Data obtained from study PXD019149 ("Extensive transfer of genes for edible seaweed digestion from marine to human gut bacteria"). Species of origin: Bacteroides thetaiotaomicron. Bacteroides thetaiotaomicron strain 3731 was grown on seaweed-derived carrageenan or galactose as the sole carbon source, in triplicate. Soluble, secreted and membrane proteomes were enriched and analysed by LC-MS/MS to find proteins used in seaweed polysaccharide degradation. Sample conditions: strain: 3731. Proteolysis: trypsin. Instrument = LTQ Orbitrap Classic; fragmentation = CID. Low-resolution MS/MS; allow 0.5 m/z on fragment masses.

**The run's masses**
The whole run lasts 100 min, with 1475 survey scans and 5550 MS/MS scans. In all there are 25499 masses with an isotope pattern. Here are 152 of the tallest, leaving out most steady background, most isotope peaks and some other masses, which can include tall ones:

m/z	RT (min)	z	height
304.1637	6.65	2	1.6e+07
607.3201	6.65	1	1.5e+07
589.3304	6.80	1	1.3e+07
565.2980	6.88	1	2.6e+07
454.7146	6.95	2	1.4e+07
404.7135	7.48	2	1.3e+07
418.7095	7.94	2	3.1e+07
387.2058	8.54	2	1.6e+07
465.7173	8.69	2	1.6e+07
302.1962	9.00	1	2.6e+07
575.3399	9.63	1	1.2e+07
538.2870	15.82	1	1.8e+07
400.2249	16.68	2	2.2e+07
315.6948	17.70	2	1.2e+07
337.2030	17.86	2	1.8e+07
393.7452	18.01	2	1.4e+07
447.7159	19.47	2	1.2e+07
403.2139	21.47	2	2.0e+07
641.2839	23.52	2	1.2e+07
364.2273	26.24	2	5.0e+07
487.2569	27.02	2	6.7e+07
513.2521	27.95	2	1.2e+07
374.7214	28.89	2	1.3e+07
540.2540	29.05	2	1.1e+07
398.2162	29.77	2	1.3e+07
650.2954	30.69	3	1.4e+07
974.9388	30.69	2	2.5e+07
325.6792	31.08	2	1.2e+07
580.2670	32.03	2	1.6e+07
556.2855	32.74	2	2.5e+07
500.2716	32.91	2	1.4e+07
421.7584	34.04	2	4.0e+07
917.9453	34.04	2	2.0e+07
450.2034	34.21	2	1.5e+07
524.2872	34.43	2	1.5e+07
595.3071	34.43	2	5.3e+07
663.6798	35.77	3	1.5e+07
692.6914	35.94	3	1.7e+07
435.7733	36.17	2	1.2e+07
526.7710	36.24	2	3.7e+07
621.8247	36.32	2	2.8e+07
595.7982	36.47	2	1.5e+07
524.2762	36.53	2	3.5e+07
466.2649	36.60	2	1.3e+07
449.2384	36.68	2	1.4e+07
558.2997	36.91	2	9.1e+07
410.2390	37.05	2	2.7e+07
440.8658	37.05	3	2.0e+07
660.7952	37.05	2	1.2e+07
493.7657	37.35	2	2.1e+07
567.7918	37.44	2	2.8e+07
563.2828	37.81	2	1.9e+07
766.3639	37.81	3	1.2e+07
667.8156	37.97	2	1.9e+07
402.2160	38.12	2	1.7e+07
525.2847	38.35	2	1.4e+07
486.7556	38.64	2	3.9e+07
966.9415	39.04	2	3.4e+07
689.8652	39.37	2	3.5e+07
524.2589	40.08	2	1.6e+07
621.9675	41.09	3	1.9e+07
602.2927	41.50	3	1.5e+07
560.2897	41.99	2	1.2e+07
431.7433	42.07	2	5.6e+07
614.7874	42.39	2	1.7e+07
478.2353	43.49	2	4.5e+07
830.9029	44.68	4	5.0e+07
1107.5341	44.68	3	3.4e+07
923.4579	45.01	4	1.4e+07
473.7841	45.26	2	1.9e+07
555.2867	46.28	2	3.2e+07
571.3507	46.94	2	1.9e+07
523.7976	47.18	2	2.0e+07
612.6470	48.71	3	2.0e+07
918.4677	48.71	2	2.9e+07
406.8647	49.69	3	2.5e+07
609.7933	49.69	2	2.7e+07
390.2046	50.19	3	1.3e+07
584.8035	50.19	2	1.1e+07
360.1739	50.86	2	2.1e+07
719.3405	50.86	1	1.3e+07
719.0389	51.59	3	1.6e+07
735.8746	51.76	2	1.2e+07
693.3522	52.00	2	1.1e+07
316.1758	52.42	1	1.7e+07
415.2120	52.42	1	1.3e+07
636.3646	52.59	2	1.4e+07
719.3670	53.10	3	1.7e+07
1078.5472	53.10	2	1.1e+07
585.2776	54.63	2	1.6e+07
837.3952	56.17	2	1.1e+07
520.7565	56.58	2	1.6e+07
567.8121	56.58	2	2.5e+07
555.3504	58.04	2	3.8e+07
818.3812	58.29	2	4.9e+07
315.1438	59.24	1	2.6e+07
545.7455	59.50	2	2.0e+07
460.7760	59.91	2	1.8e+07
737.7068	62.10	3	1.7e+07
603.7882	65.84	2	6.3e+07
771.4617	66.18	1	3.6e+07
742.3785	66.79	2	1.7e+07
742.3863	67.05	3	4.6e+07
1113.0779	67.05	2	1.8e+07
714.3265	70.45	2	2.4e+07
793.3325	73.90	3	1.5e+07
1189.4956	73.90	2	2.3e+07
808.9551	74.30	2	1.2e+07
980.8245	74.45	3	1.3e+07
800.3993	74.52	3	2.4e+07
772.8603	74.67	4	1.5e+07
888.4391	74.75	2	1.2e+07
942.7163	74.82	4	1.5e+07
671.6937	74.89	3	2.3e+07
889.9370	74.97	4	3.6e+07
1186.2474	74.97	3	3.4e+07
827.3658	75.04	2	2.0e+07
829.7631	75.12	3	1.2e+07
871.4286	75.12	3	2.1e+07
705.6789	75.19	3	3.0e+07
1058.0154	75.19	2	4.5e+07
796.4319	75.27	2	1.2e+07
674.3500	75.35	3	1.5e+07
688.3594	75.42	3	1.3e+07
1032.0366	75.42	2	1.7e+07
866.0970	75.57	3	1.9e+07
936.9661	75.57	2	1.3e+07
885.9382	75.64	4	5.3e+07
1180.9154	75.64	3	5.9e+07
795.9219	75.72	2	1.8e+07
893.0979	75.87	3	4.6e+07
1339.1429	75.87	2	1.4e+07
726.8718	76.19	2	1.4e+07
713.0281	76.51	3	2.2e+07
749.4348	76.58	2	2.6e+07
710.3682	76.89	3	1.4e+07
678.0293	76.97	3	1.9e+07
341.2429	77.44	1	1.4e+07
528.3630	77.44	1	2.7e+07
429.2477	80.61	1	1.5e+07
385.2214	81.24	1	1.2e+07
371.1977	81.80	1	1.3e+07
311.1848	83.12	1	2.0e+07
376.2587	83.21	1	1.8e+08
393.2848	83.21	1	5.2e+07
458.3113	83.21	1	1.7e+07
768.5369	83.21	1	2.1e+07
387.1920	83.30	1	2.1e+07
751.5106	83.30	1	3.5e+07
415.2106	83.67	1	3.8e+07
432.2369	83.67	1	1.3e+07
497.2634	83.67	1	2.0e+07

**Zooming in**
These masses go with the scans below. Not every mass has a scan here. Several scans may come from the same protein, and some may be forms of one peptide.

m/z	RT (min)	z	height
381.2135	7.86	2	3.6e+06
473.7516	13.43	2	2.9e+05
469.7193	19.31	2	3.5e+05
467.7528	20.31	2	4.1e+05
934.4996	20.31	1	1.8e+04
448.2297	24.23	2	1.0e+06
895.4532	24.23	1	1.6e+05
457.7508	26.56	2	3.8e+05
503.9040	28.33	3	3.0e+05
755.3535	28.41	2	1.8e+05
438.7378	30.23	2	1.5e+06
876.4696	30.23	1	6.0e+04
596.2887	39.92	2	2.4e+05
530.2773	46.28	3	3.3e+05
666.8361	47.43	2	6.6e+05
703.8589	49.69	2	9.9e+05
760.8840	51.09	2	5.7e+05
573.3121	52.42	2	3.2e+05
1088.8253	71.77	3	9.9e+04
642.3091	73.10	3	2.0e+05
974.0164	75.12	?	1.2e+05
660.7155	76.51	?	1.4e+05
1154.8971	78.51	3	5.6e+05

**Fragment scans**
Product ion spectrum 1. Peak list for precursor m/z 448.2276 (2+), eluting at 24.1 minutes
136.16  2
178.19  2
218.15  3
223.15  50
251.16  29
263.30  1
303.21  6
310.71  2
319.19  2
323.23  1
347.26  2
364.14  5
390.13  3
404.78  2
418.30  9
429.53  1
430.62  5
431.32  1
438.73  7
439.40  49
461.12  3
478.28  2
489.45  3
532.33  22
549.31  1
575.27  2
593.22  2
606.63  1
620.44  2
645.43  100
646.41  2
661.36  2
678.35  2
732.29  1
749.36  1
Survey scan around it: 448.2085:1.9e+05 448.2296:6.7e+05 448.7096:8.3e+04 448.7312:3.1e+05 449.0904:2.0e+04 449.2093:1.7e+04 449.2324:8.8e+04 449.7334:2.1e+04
Peptide: SYLNAEAK [99%]
Assignments: 136.16 Y immonium; 218.15 y2; 223.15 a2; 251.16 b2; 347.26 y3; 364.14 b3; 404.78 y7++; 418.30 y4; 439.40 prec-H2O++; 461.12 b4-NH3; 478.28 b4; 532.33 y5; 549.31 b5; 645.43 y6; 646.41 y6 13C; 678.35 b6; 749.36 b7

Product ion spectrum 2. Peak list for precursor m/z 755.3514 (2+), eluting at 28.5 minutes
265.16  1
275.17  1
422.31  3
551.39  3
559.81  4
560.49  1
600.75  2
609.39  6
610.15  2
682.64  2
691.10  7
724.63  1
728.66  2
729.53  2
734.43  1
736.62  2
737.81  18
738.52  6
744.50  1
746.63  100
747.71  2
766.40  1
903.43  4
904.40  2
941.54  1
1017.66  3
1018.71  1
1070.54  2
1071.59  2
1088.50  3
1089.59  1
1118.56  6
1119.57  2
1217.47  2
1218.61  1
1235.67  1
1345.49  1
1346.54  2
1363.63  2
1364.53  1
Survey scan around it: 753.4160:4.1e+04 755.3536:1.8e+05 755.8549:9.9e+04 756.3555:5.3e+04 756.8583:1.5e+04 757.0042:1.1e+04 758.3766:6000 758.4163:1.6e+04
Peptide: EYVTNHNTEFQK [99%]
Assignments: 422.31 y3; 551.39 y4; 559.81 y9++; 691.10 y11++; 746.63 prec-H2O++; 903.43 y7; 904.40 y7 13C; 1017.66 y8; 1018.71 y8 13C; 1070.54 b9-H2O; 1071.59 b9-H2O 13C; 1088.50 b9; 1089.59 b9 13C; 1118.56 y9; 1119.57 y9 13C

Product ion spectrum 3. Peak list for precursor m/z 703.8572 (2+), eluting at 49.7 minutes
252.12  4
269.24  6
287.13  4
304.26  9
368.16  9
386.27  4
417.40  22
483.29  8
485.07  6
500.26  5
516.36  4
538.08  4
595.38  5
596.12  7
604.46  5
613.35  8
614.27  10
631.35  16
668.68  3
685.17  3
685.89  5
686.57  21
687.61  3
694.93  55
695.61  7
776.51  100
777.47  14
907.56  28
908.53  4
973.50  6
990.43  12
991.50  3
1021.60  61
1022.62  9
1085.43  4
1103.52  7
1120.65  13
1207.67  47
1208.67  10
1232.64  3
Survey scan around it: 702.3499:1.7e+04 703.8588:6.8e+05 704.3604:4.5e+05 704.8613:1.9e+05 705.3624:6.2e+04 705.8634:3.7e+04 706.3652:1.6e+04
Peptide: AQSVNMPYVIER [99%]
Assignments: 269.24 b3-H2O; 304.26 y2; 368.16 b4-H2O; 386.27 b4; 417.40 y3; 483.29 b5-NH3; 500.26 b5; 516.36 y4; 595.38 y10-H2O++; 604.46 y10++; 613.35 b6-H2O; 614.27 b6-NH3; 631.35 b6; 694.93 prec-H2O++; 776.51 y6; 777.47 y6 13C; 907.56 y7; 908.53 y7 13C; 973.50 b9-NH3; 990.43 b9; 991.50 b9 13C; 1021.60 y8; 1022.62 y8 13C; 1120.65 y9; 1207.67 y10; 1208.67 y10 13C; 1232.64 b11

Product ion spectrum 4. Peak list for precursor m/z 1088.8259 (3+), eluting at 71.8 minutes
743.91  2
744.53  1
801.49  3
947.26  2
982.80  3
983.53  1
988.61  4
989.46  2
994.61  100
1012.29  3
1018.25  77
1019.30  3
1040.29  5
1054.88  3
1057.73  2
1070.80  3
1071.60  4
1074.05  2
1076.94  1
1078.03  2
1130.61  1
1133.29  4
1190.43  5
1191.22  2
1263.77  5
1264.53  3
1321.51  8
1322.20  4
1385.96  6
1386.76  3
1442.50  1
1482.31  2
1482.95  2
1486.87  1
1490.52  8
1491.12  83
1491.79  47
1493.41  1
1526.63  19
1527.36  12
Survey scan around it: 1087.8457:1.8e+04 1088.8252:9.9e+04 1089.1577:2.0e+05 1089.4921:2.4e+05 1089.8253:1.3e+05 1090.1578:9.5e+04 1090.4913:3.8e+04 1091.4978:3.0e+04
Peptide: NVAPIEDFNWDAYENGEAVTSASHEELEK [90%]
Assignments: 743.91 y14++; 947.26 y17++; 994.61 y26+++; 1018.25 b18++ or y27+++; 1040.29 y19++; 1133.29 y20++; 1263.77 y22++; 1321.51 y23++; 1491.12 y26++; 1526.63 y27++

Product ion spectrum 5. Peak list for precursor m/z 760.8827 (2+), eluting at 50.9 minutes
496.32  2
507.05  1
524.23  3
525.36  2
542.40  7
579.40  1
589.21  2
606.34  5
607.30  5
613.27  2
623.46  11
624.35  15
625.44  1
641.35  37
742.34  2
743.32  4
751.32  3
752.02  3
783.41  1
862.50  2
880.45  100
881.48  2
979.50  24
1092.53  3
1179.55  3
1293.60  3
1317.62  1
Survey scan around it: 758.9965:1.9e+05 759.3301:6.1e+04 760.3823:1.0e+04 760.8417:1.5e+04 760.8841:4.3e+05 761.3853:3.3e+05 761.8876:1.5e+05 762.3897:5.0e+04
Peptide: not identified

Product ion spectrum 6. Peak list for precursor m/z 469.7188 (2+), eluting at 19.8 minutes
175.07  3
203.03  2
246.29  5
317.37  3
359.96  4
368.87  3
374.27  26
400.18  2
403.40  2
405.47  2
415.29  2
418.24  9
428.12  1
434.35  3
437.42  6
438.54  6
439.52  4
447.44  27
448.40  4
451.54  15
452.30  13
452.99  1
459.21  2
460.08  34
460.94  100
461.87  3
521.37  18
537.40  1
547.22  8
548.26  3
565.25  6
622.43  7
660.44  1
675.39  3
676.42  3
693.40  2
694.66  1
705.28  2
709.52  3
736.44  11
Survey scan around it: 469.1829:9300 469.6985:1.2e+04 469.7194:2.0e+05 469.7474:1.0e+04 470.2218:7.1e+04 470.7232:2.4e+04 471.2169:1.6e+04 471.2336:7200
Peptide: SDNTFGAAR [99%]
Assignments: 203.03 b2; 246.29 y2; 317.37 y3; 368.87 y7++; 374.27 y4; 400.18 b4-H2O; 418.24 b4; 460.94 prec-H2O++; 521.37 y5; 547.22 b5-H2O; 565.25 b5; 675.39 b7-H2O; 676.42 b7-NH3; 693.40 b7; 736.44 y7

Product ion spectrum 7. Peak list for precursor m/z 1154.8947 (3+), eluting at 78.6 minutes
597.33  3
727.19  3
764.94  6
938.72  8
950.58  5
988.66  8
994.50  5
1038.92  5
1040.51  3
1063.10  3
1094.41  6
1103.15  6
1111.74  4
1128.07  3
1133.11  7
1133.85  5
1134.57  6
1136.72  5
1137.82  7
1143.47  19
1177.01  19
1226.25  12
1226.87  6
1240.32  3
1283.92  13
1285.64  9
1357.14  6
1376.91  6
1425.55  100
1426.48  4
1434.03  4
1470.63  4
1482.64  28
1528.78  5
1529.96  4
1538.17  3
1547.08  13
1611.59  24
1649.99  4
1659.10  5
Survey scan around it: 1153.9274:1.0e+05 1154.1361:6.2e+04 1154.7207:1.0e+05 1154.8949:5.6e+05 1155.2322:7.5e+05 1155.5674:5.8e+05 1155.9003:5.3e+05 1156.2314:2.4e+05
Peptide: QLEENPWDVFETVFTVGSVHEGTIIEMLDK [90%]
Assignments: 597.33 b5-NH3; 764.94 y14++; 938.72 y17++; 950.58 y25+++; 994.50 b8-H2O; 1103.15 y20++; 1177.01 y21++; 1226.25 y22++; 1283.92 y23++; 1285.64 y11; 1376.91 y24++; 1425.55 y25++; 1482.64 y26++; 1528.78 y14; 1529.96 y14 13C; 1547.08 y27++; 1611.59 y28++

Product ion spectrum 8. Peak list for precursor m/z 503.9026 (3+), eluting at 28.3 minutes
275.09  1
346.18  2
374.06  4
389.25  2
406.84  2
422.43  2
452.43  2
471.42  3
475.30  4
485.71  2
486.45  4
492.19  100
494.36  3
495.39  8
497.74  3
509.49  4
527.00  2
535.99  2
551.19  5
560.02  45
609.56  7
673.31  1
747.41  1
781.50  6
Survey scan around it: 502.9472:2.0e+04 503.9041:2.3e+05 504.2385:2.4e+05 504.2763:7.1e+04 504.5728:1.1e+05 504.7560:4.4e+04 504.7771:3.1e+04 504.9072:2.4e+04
Peptide: EYVTNHNTEFQK [99%]
Assignments: 374.06 b3-H2O; 452.43 y7++; 475.30 b4-H2O; 509.49 y8++; 551.19 y4; 560.02 y9++

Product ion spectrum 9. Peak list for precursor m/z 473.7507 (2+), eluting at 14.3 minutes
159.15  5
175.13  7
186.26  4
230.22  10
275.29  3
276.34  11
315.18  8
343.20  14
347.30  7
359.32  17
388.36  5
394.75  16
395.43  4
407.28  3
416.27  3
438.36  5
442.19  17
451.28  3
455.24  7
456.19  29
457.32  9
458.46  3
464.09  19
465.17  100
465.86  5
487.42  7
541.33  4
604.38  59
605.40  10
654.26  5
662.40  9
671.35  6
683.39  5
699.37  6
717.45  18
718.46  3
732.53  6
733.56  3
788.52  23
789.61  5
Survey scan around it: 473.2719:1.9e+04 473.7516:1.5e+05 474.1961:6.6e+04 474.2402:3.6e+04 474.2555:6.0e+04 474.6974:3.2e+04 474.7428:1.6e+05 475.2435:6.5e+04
Peptide: SAAIQEATR [99%]
Assignments: 159.15 b2; 175.13 y1; 230.22 b3; 276.34 y2; 343.20 b4; 347.30 y3; 359.32 y6++; 394.75 y7++; 465.17 prec-H2O++; 604.38 y5; 605.40 y5 13C; 671.35 b7; 699.37 y6-H2O; 717.45 y6; 718.46 y6 13C; 788.52 y7; 789.61 y7 13C

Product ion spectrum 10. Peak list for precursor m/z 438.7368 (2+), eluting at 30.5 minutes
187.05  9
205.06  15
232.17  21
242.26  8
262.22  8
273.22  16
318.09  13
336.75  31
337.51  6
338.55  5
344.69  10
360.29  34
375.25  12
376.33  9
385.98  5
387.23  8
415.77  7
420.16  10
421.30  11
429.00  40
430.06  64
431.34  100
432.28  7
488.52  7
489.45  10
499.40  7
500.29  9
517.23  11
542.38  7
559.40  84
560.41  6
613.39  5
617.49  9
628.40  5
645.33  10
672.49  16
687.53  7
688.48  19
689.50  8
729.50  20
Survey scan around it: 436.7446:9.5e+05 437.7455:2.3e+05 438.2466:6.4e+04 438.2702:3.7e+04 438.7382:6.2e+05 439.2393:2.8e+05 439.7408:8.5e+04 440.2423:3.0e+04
Peptide: FGLQAQGR [99%]
Assignments: 187.05 b2-H2O; 205.06 b2; 232.17 y2; 318.09 b3; 336.75 y6++; 360.29 y3; 430.06 prec-H2O++; 431.34 y4; 432.28 y4 13C; 499.40 b5-H2O; 500.29 b5-NH3; 517.23 b5; 542.38 y5-NH3; 559.40 y5; 560.41 y5 13C; 628.40 b6-NH3; 645.33 b6; 672.49 y6; 729.50 y7

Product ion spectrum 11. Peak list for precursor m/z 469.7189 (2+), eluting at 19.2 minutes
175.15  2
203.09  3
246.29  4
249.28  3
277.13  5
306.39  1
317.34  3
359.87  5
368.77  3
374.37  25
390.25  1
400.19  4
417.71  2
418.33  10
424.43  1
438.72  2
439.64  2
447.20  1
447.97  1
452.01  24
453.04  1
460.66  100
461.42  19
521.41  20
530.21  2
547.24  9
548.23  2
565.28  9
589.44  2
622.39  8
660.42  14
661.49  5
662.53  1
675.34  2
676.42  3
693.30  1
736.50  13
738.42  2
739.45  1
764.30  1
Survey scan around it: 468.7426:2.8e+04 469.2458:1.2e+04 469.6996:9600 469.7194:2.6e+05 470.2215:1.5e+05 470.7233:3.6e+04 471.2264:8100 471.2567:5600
The same precursor as scan 6. The peaks in common include scan 6's b4, b5, y2, y3, y4, y5, y7 and y7++.
Peptide: SDNTFGAAR [99%]
Assignments: 203.09 b2; 246.29 y2; 317.34 y3; 359.87 y7-H2O++; 368.77 y7++; 374.37 y4; 400.19 b4-H2O; 418.33 b4; 460.66 prec-H2O++; 521.41 y5; 547.24 b5-H2O; 565.28 b5; 675.34 b7-H2O; 676.42 b7-NH3; 736.50 y7

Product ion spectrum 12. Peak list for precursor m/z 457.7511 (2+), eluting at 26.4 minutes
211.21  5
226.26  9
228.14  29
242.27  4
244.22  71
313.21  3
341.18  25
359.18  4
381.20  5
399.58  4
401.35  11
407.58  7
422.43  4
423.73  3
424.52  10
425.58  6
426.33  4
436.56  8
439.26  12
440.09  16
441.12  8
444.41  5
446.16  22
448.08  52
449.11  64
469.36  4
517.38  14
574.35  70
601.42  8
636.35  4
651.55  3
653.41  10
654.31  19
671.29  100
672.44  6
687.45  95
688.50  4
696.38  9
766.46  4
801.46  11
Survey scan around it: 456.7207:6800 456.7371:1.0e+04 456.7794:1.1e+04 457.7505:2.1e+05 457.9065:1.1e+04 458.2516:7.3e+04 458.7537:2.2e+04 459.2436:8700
Peptide: INLGASDPK [99%]
Assignments: 211.21 b2-NH3; 226.26 y2-H2O; 228.14 b2; 244.22 y2; 313.21 a3; 341.18 b3; 359.18 y3; 381.20 b4-NH3; 401.35 y8++; 446.16 y4; 449.11 prec-H2O++; 469.36 b5; 517.38 y5; 574.35 y6; 653.41 b7-H2O; 654.31 b7-NH3; 671.29 b7; 672.44 b7 13C; 687.45 y7; 688.50 y7 13C; 801.46 y8

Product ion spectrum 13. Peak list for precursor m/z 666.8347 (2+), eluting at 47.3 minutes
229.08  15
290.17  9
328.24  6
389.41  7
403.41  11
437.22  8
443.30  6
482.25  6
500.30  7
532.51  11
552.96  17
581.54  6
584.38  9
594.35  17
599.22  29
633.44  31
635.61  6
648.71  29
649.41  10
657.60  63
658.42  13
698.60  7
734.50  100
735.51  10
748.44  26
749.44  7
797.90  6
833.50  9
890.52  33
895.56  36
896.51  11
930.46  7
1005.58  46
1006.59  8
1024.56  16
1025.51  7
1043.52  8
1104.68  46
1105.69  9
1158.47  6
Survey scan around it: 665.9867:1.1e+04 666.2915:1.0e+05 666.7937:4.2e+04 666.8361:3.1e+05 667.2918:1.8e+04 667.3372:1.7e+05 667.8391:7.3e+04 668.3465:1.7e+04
Peptide: VEVDGVTTELDR [99%]
Assignments: 229.08 b2; 290.17 y2; 328.24 b3; 403.41 y3; 443.30 b4; 482.25 b5-H2O; 500.30 b5; 532.51 y4; 552.96 y10++; 633.44 y5; 657.60 prec-H2O++; 734.50 y6; 735.51 y6 13C; 833.50 y7; 890.52 y8; 930.46 b9; 1005.58 y9; 1006.59 y9 13C; 1043.52 b10; 1104.68 y10; 1105.69 y10 13C

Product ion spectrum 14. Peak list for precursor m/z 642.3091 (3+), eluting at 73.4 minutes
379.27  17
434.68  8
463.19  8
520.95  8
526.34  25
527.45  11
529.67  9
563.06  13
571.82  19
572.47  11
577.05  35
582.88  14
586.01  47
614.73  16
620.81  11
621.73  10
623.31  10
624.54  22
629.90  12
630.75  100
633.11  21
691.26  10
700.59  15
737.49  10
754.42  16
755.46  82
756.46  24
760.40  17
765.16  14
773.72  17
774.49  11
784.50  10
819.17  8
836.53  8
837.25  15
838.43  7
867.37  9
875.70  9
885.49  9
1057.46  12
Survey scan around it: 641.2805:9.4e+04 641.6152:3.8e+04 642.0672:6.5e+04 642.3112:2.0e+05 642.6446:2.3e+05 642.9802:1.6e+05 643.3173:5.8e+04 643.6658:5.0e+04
Peptide: ADVLHYSVDGLN[+0.9840]NFGFR [45%]; or ADVLHYSVDGLNN[+0.9840]FGFR [45%]
Assignments for the first candidate: 379.27 y3; 463.19 y8++; 520.95 y9++; 526.34 y4; 527.45 y4 13C; 529.67 b10++; 577.05 b11-H2O++; 586.01 b11++; 623.31 y5-NH3; 700.59 b13++; 755.46 y6; 756.46 y6 13C; 885.49 b8; 1057.46 b10

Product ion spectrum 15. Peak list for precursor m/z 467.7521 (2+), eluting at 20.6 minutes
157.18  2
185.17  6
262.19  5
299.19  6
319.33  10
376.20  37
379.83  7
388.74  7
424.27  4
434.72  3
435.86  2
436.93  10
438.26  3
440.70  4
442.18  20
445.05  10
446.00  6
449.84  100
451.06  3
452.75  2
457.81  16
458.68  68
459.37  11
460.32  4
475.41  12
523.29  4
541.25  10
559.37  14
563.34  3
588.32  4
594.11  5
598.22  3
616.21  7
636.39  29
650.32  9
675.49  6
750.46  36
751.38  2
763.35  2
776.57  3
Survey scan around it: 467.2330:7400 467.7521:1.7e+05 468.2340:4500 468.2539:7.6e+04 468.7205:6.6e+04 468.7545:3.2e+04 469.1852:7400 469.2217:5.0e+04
Peptide: GTTSLVGGSR [99%]
Assignments: 157.18 y1-H2O; 262.19 y2; 319.33 y3; 376.20 y4; 388.74 y8++; 442.18 b5-H2O; 458.68 prec-H2O++; 475.41 y5; 541.25 b6-H2O; 559.37 b6; 598.22 b7-H2O; 616.21 b7; 675.49 y7; 776.57 y8

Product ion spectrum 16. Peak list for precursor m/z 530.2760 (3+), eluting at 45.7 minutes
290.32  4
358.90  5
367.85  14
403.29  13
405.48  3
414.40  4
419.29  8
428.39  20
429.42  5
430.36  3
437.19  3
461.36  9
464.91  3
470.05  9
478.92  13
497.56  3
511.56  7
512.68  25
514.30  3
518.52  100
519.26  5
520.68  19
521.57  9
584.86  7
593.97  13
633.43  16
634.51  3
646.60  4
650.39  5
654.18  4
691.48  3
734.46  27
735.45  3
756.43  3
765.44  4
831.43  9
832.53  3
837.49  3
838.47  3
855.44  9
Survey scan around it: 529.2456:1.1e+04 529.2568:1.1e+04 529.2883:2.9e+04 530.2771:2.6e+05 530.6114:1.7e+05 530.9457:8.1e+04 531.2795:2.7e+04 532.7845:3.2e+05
Compared with scan 13, this peptide measures about 256.15 Da heavier. Shared peaks include scan 13's y2, y3, y5 and y6. Shifted by that mass: scan 13's b5 to 756.43 (b7 here).
Peptide: QKVEVDGVTTELDR [90%]
Assignments: 290.32 y2; 367.85 y6++; 403.29 y3; 428.39 b8++; 470.05 b9-H2O++; 478.92 b9++; 514.30 y4-H2O; 593.97 b11++; 633.43 y5; 634.51 y5 13C; 650.39 b12++; 734.46 y6; 735.45 y6 13C; 756.43 b7; 837.49 b8-H2O; 838.47 b8-NH3; 855.44 b8

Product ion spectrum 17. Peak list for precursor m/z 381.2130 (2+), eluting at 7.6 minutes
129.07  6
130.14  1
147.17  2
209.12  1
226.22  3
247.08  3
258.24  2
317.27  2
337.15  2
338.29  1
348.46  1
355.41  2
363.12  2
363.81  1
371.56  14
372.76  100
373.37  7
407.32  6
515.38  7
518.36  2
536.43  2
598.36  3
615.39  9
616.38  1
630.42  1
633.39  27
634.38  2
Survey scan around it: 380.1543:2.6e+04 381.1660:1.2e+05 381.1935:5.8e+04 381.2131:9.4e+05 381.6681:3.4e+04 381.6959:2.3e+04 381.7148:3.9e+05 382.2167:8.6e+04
Peptide: no peptide assigned

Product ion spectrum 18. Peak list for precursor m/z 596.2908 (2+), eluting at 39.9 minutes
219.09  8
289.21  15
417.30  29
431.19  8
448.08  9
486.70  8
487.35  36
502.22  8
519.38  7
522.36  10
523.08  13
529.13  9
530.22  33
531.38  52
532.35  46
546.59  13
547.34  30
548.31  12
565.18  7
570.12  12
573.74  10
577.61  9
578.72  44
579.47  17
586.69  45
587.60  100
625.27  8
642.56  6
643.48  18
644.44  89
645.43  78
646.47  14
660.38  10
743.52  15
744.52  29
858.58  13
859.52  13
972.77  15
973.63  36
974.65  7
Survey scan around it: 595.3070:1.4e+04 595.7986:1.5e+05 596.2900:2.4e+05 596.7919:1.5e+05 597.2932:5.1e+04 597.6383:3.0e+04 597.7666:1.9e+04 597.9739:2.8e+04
Peptide: MSDNLVN[+0.9840]NKR [50%]; or MSDNVLN[+0.9840]NKR [45%]
Assignments for the first candidate: 219.09 b2; 417.30 y3; 431.19 b4-NH3; 448.08 b4; 487.35 y8++; 587.60 prec-H2O++; 660.38 b6; 744.52 y6; 858.58 y7; 973.63 y8; 974.65 y8 13C

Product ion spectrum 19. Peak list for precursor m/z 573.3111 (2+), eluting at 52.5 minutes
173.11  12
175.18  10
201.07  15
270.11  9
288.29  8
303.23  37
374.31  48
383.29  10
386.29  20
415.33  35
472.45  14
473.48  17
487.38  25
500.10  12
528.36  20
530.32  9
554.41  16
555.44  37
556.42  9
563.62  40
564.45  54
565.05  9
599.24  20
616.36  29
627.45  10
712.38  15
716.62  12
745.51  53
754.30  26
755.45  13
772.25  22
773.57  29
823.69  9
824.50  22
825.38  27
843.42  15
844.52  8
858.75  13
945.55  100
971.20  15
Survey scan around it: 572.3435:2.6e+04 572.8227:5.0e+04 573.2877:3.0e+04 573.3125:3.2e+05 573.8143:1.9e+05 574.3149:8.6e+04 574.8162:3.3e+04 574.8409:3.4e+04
Peptide: SISIEELAQR [99%]
Assignments: 173.11 a2; 175.18 y1; 201.07 b2; 270.11 b3-H2O; 288.29 b3; 303.23 y2; 374.31 y3; 383.29 b4-H2O; 473.48 y8++; 487.38 y4; 530.32 b5; 564.45 prec-H2O++; 616.36 y5; 745.51 y6; 754.30 b7-H2O; 755.45 b7-H2O 13C; 772.25 b7; 825.38 b8-H2O; 843.42 b8; 844.52 b8 13C; 858.75 y7; 945.55 y8

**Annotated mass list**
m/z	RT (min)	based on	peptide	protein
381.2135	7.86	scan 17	unassigned	-
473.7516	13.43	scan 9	SAAIQEATR	Cyclodeaminase/cyclohydrolase family protein (A0AAP3SDJ8)
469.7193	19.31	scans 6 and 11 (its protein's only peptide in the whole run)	SDNTFGAAR	Cell wall-active antibiotics response LiaF-like C-terminal domain-containing protein (A0A6I0SDX4) (rests on one peptide)
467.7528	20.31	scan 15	GTTSLVGGSR	Corrinoid adenosyltransferase (Q8A443)
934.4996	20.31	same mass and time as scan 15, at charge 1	GTTSLVGGSR	Corrinoid adenosyltransferase (Q8A443)
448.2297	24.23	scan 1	SYLNAEAK	Outer membrane beta-barrel protein (A0A173UHZ4)
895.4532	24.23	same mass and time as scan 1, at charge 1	SYLNAEAK	Outer membrane beta-barrel protein (A0A173UHZ4)
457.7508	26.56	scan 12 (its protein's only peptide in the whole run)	INLGASDPK	nqrE (rests on one peptide)
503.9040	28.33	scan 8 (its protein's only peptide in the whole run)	EYVTNHNTEFQK	DUF4919 domain-containing protein (A0A174RT80) (rests on one peptide)
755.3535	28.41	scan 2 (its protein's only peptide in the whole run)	EYVTNHNTEFQK	DUF4919 domain-containing protein (A0A174RT80) (rests on one peptide)
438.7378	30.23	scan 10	FGLQAQGR	Outer membrane beta-barrel protein (A0A173UHZ4)
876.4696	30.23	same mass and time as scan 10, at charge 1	FGLQAQGR	Outer membrane beta-barrel protein (A0A173UHZ4)
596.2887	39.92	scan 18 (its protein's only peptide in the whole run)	MSDNLVN[+0.9840]NKR (uncertain)	Lipopolysaccharide biosynthesis protein (A0A7J5JFF4), if the peptide is right (rests on one peptide)
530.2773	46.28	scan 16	QKVEVDGVTTELDR	Outer membrane beta-barrel protein (A0A173UHZ4)
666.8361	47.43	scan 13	VEVDGVTTELDR	Outer membrane beta-barrel protein (A0A173UHZ4)
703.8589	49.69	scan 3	AQSVNMPYVIER	rpsB
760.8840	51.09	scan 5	unassigned	-
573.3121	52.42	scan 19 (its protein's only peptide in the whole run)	SISIEELAQR	Transcriptional regulator (A0A679HR94) (rests on one peptide)
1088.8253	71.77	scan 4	NVAPIEDFNWDAYENGEAVTSASHEELEK	rpsA
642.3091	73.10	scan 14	ADVLHYSVDGLN[+0.9840]NFGFR (site uncertain)	Porin family protein (A0A0P0FET4)
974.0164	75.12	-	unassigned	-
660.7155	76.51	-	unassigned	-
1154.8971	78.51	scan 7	QLEENPWDVFETVFTVGSVHEGTIIEMLDK	rpsA

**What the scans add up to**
- Scans 1, 10, 13 and 16: 4 peptides of Outer membrane beta-barrel protein (DW011_20755, A0A173UHZ4). These scans cover residues 41-48, 110-123 and 145-152 of its 171 residues.
- Scans 4 and 7: 2 peptides of Small ribosomal subunit protein bS1 (rpsA, A0A0P0FHF9). These scans cover residues 6-34 and 457-486 of its 599 residues.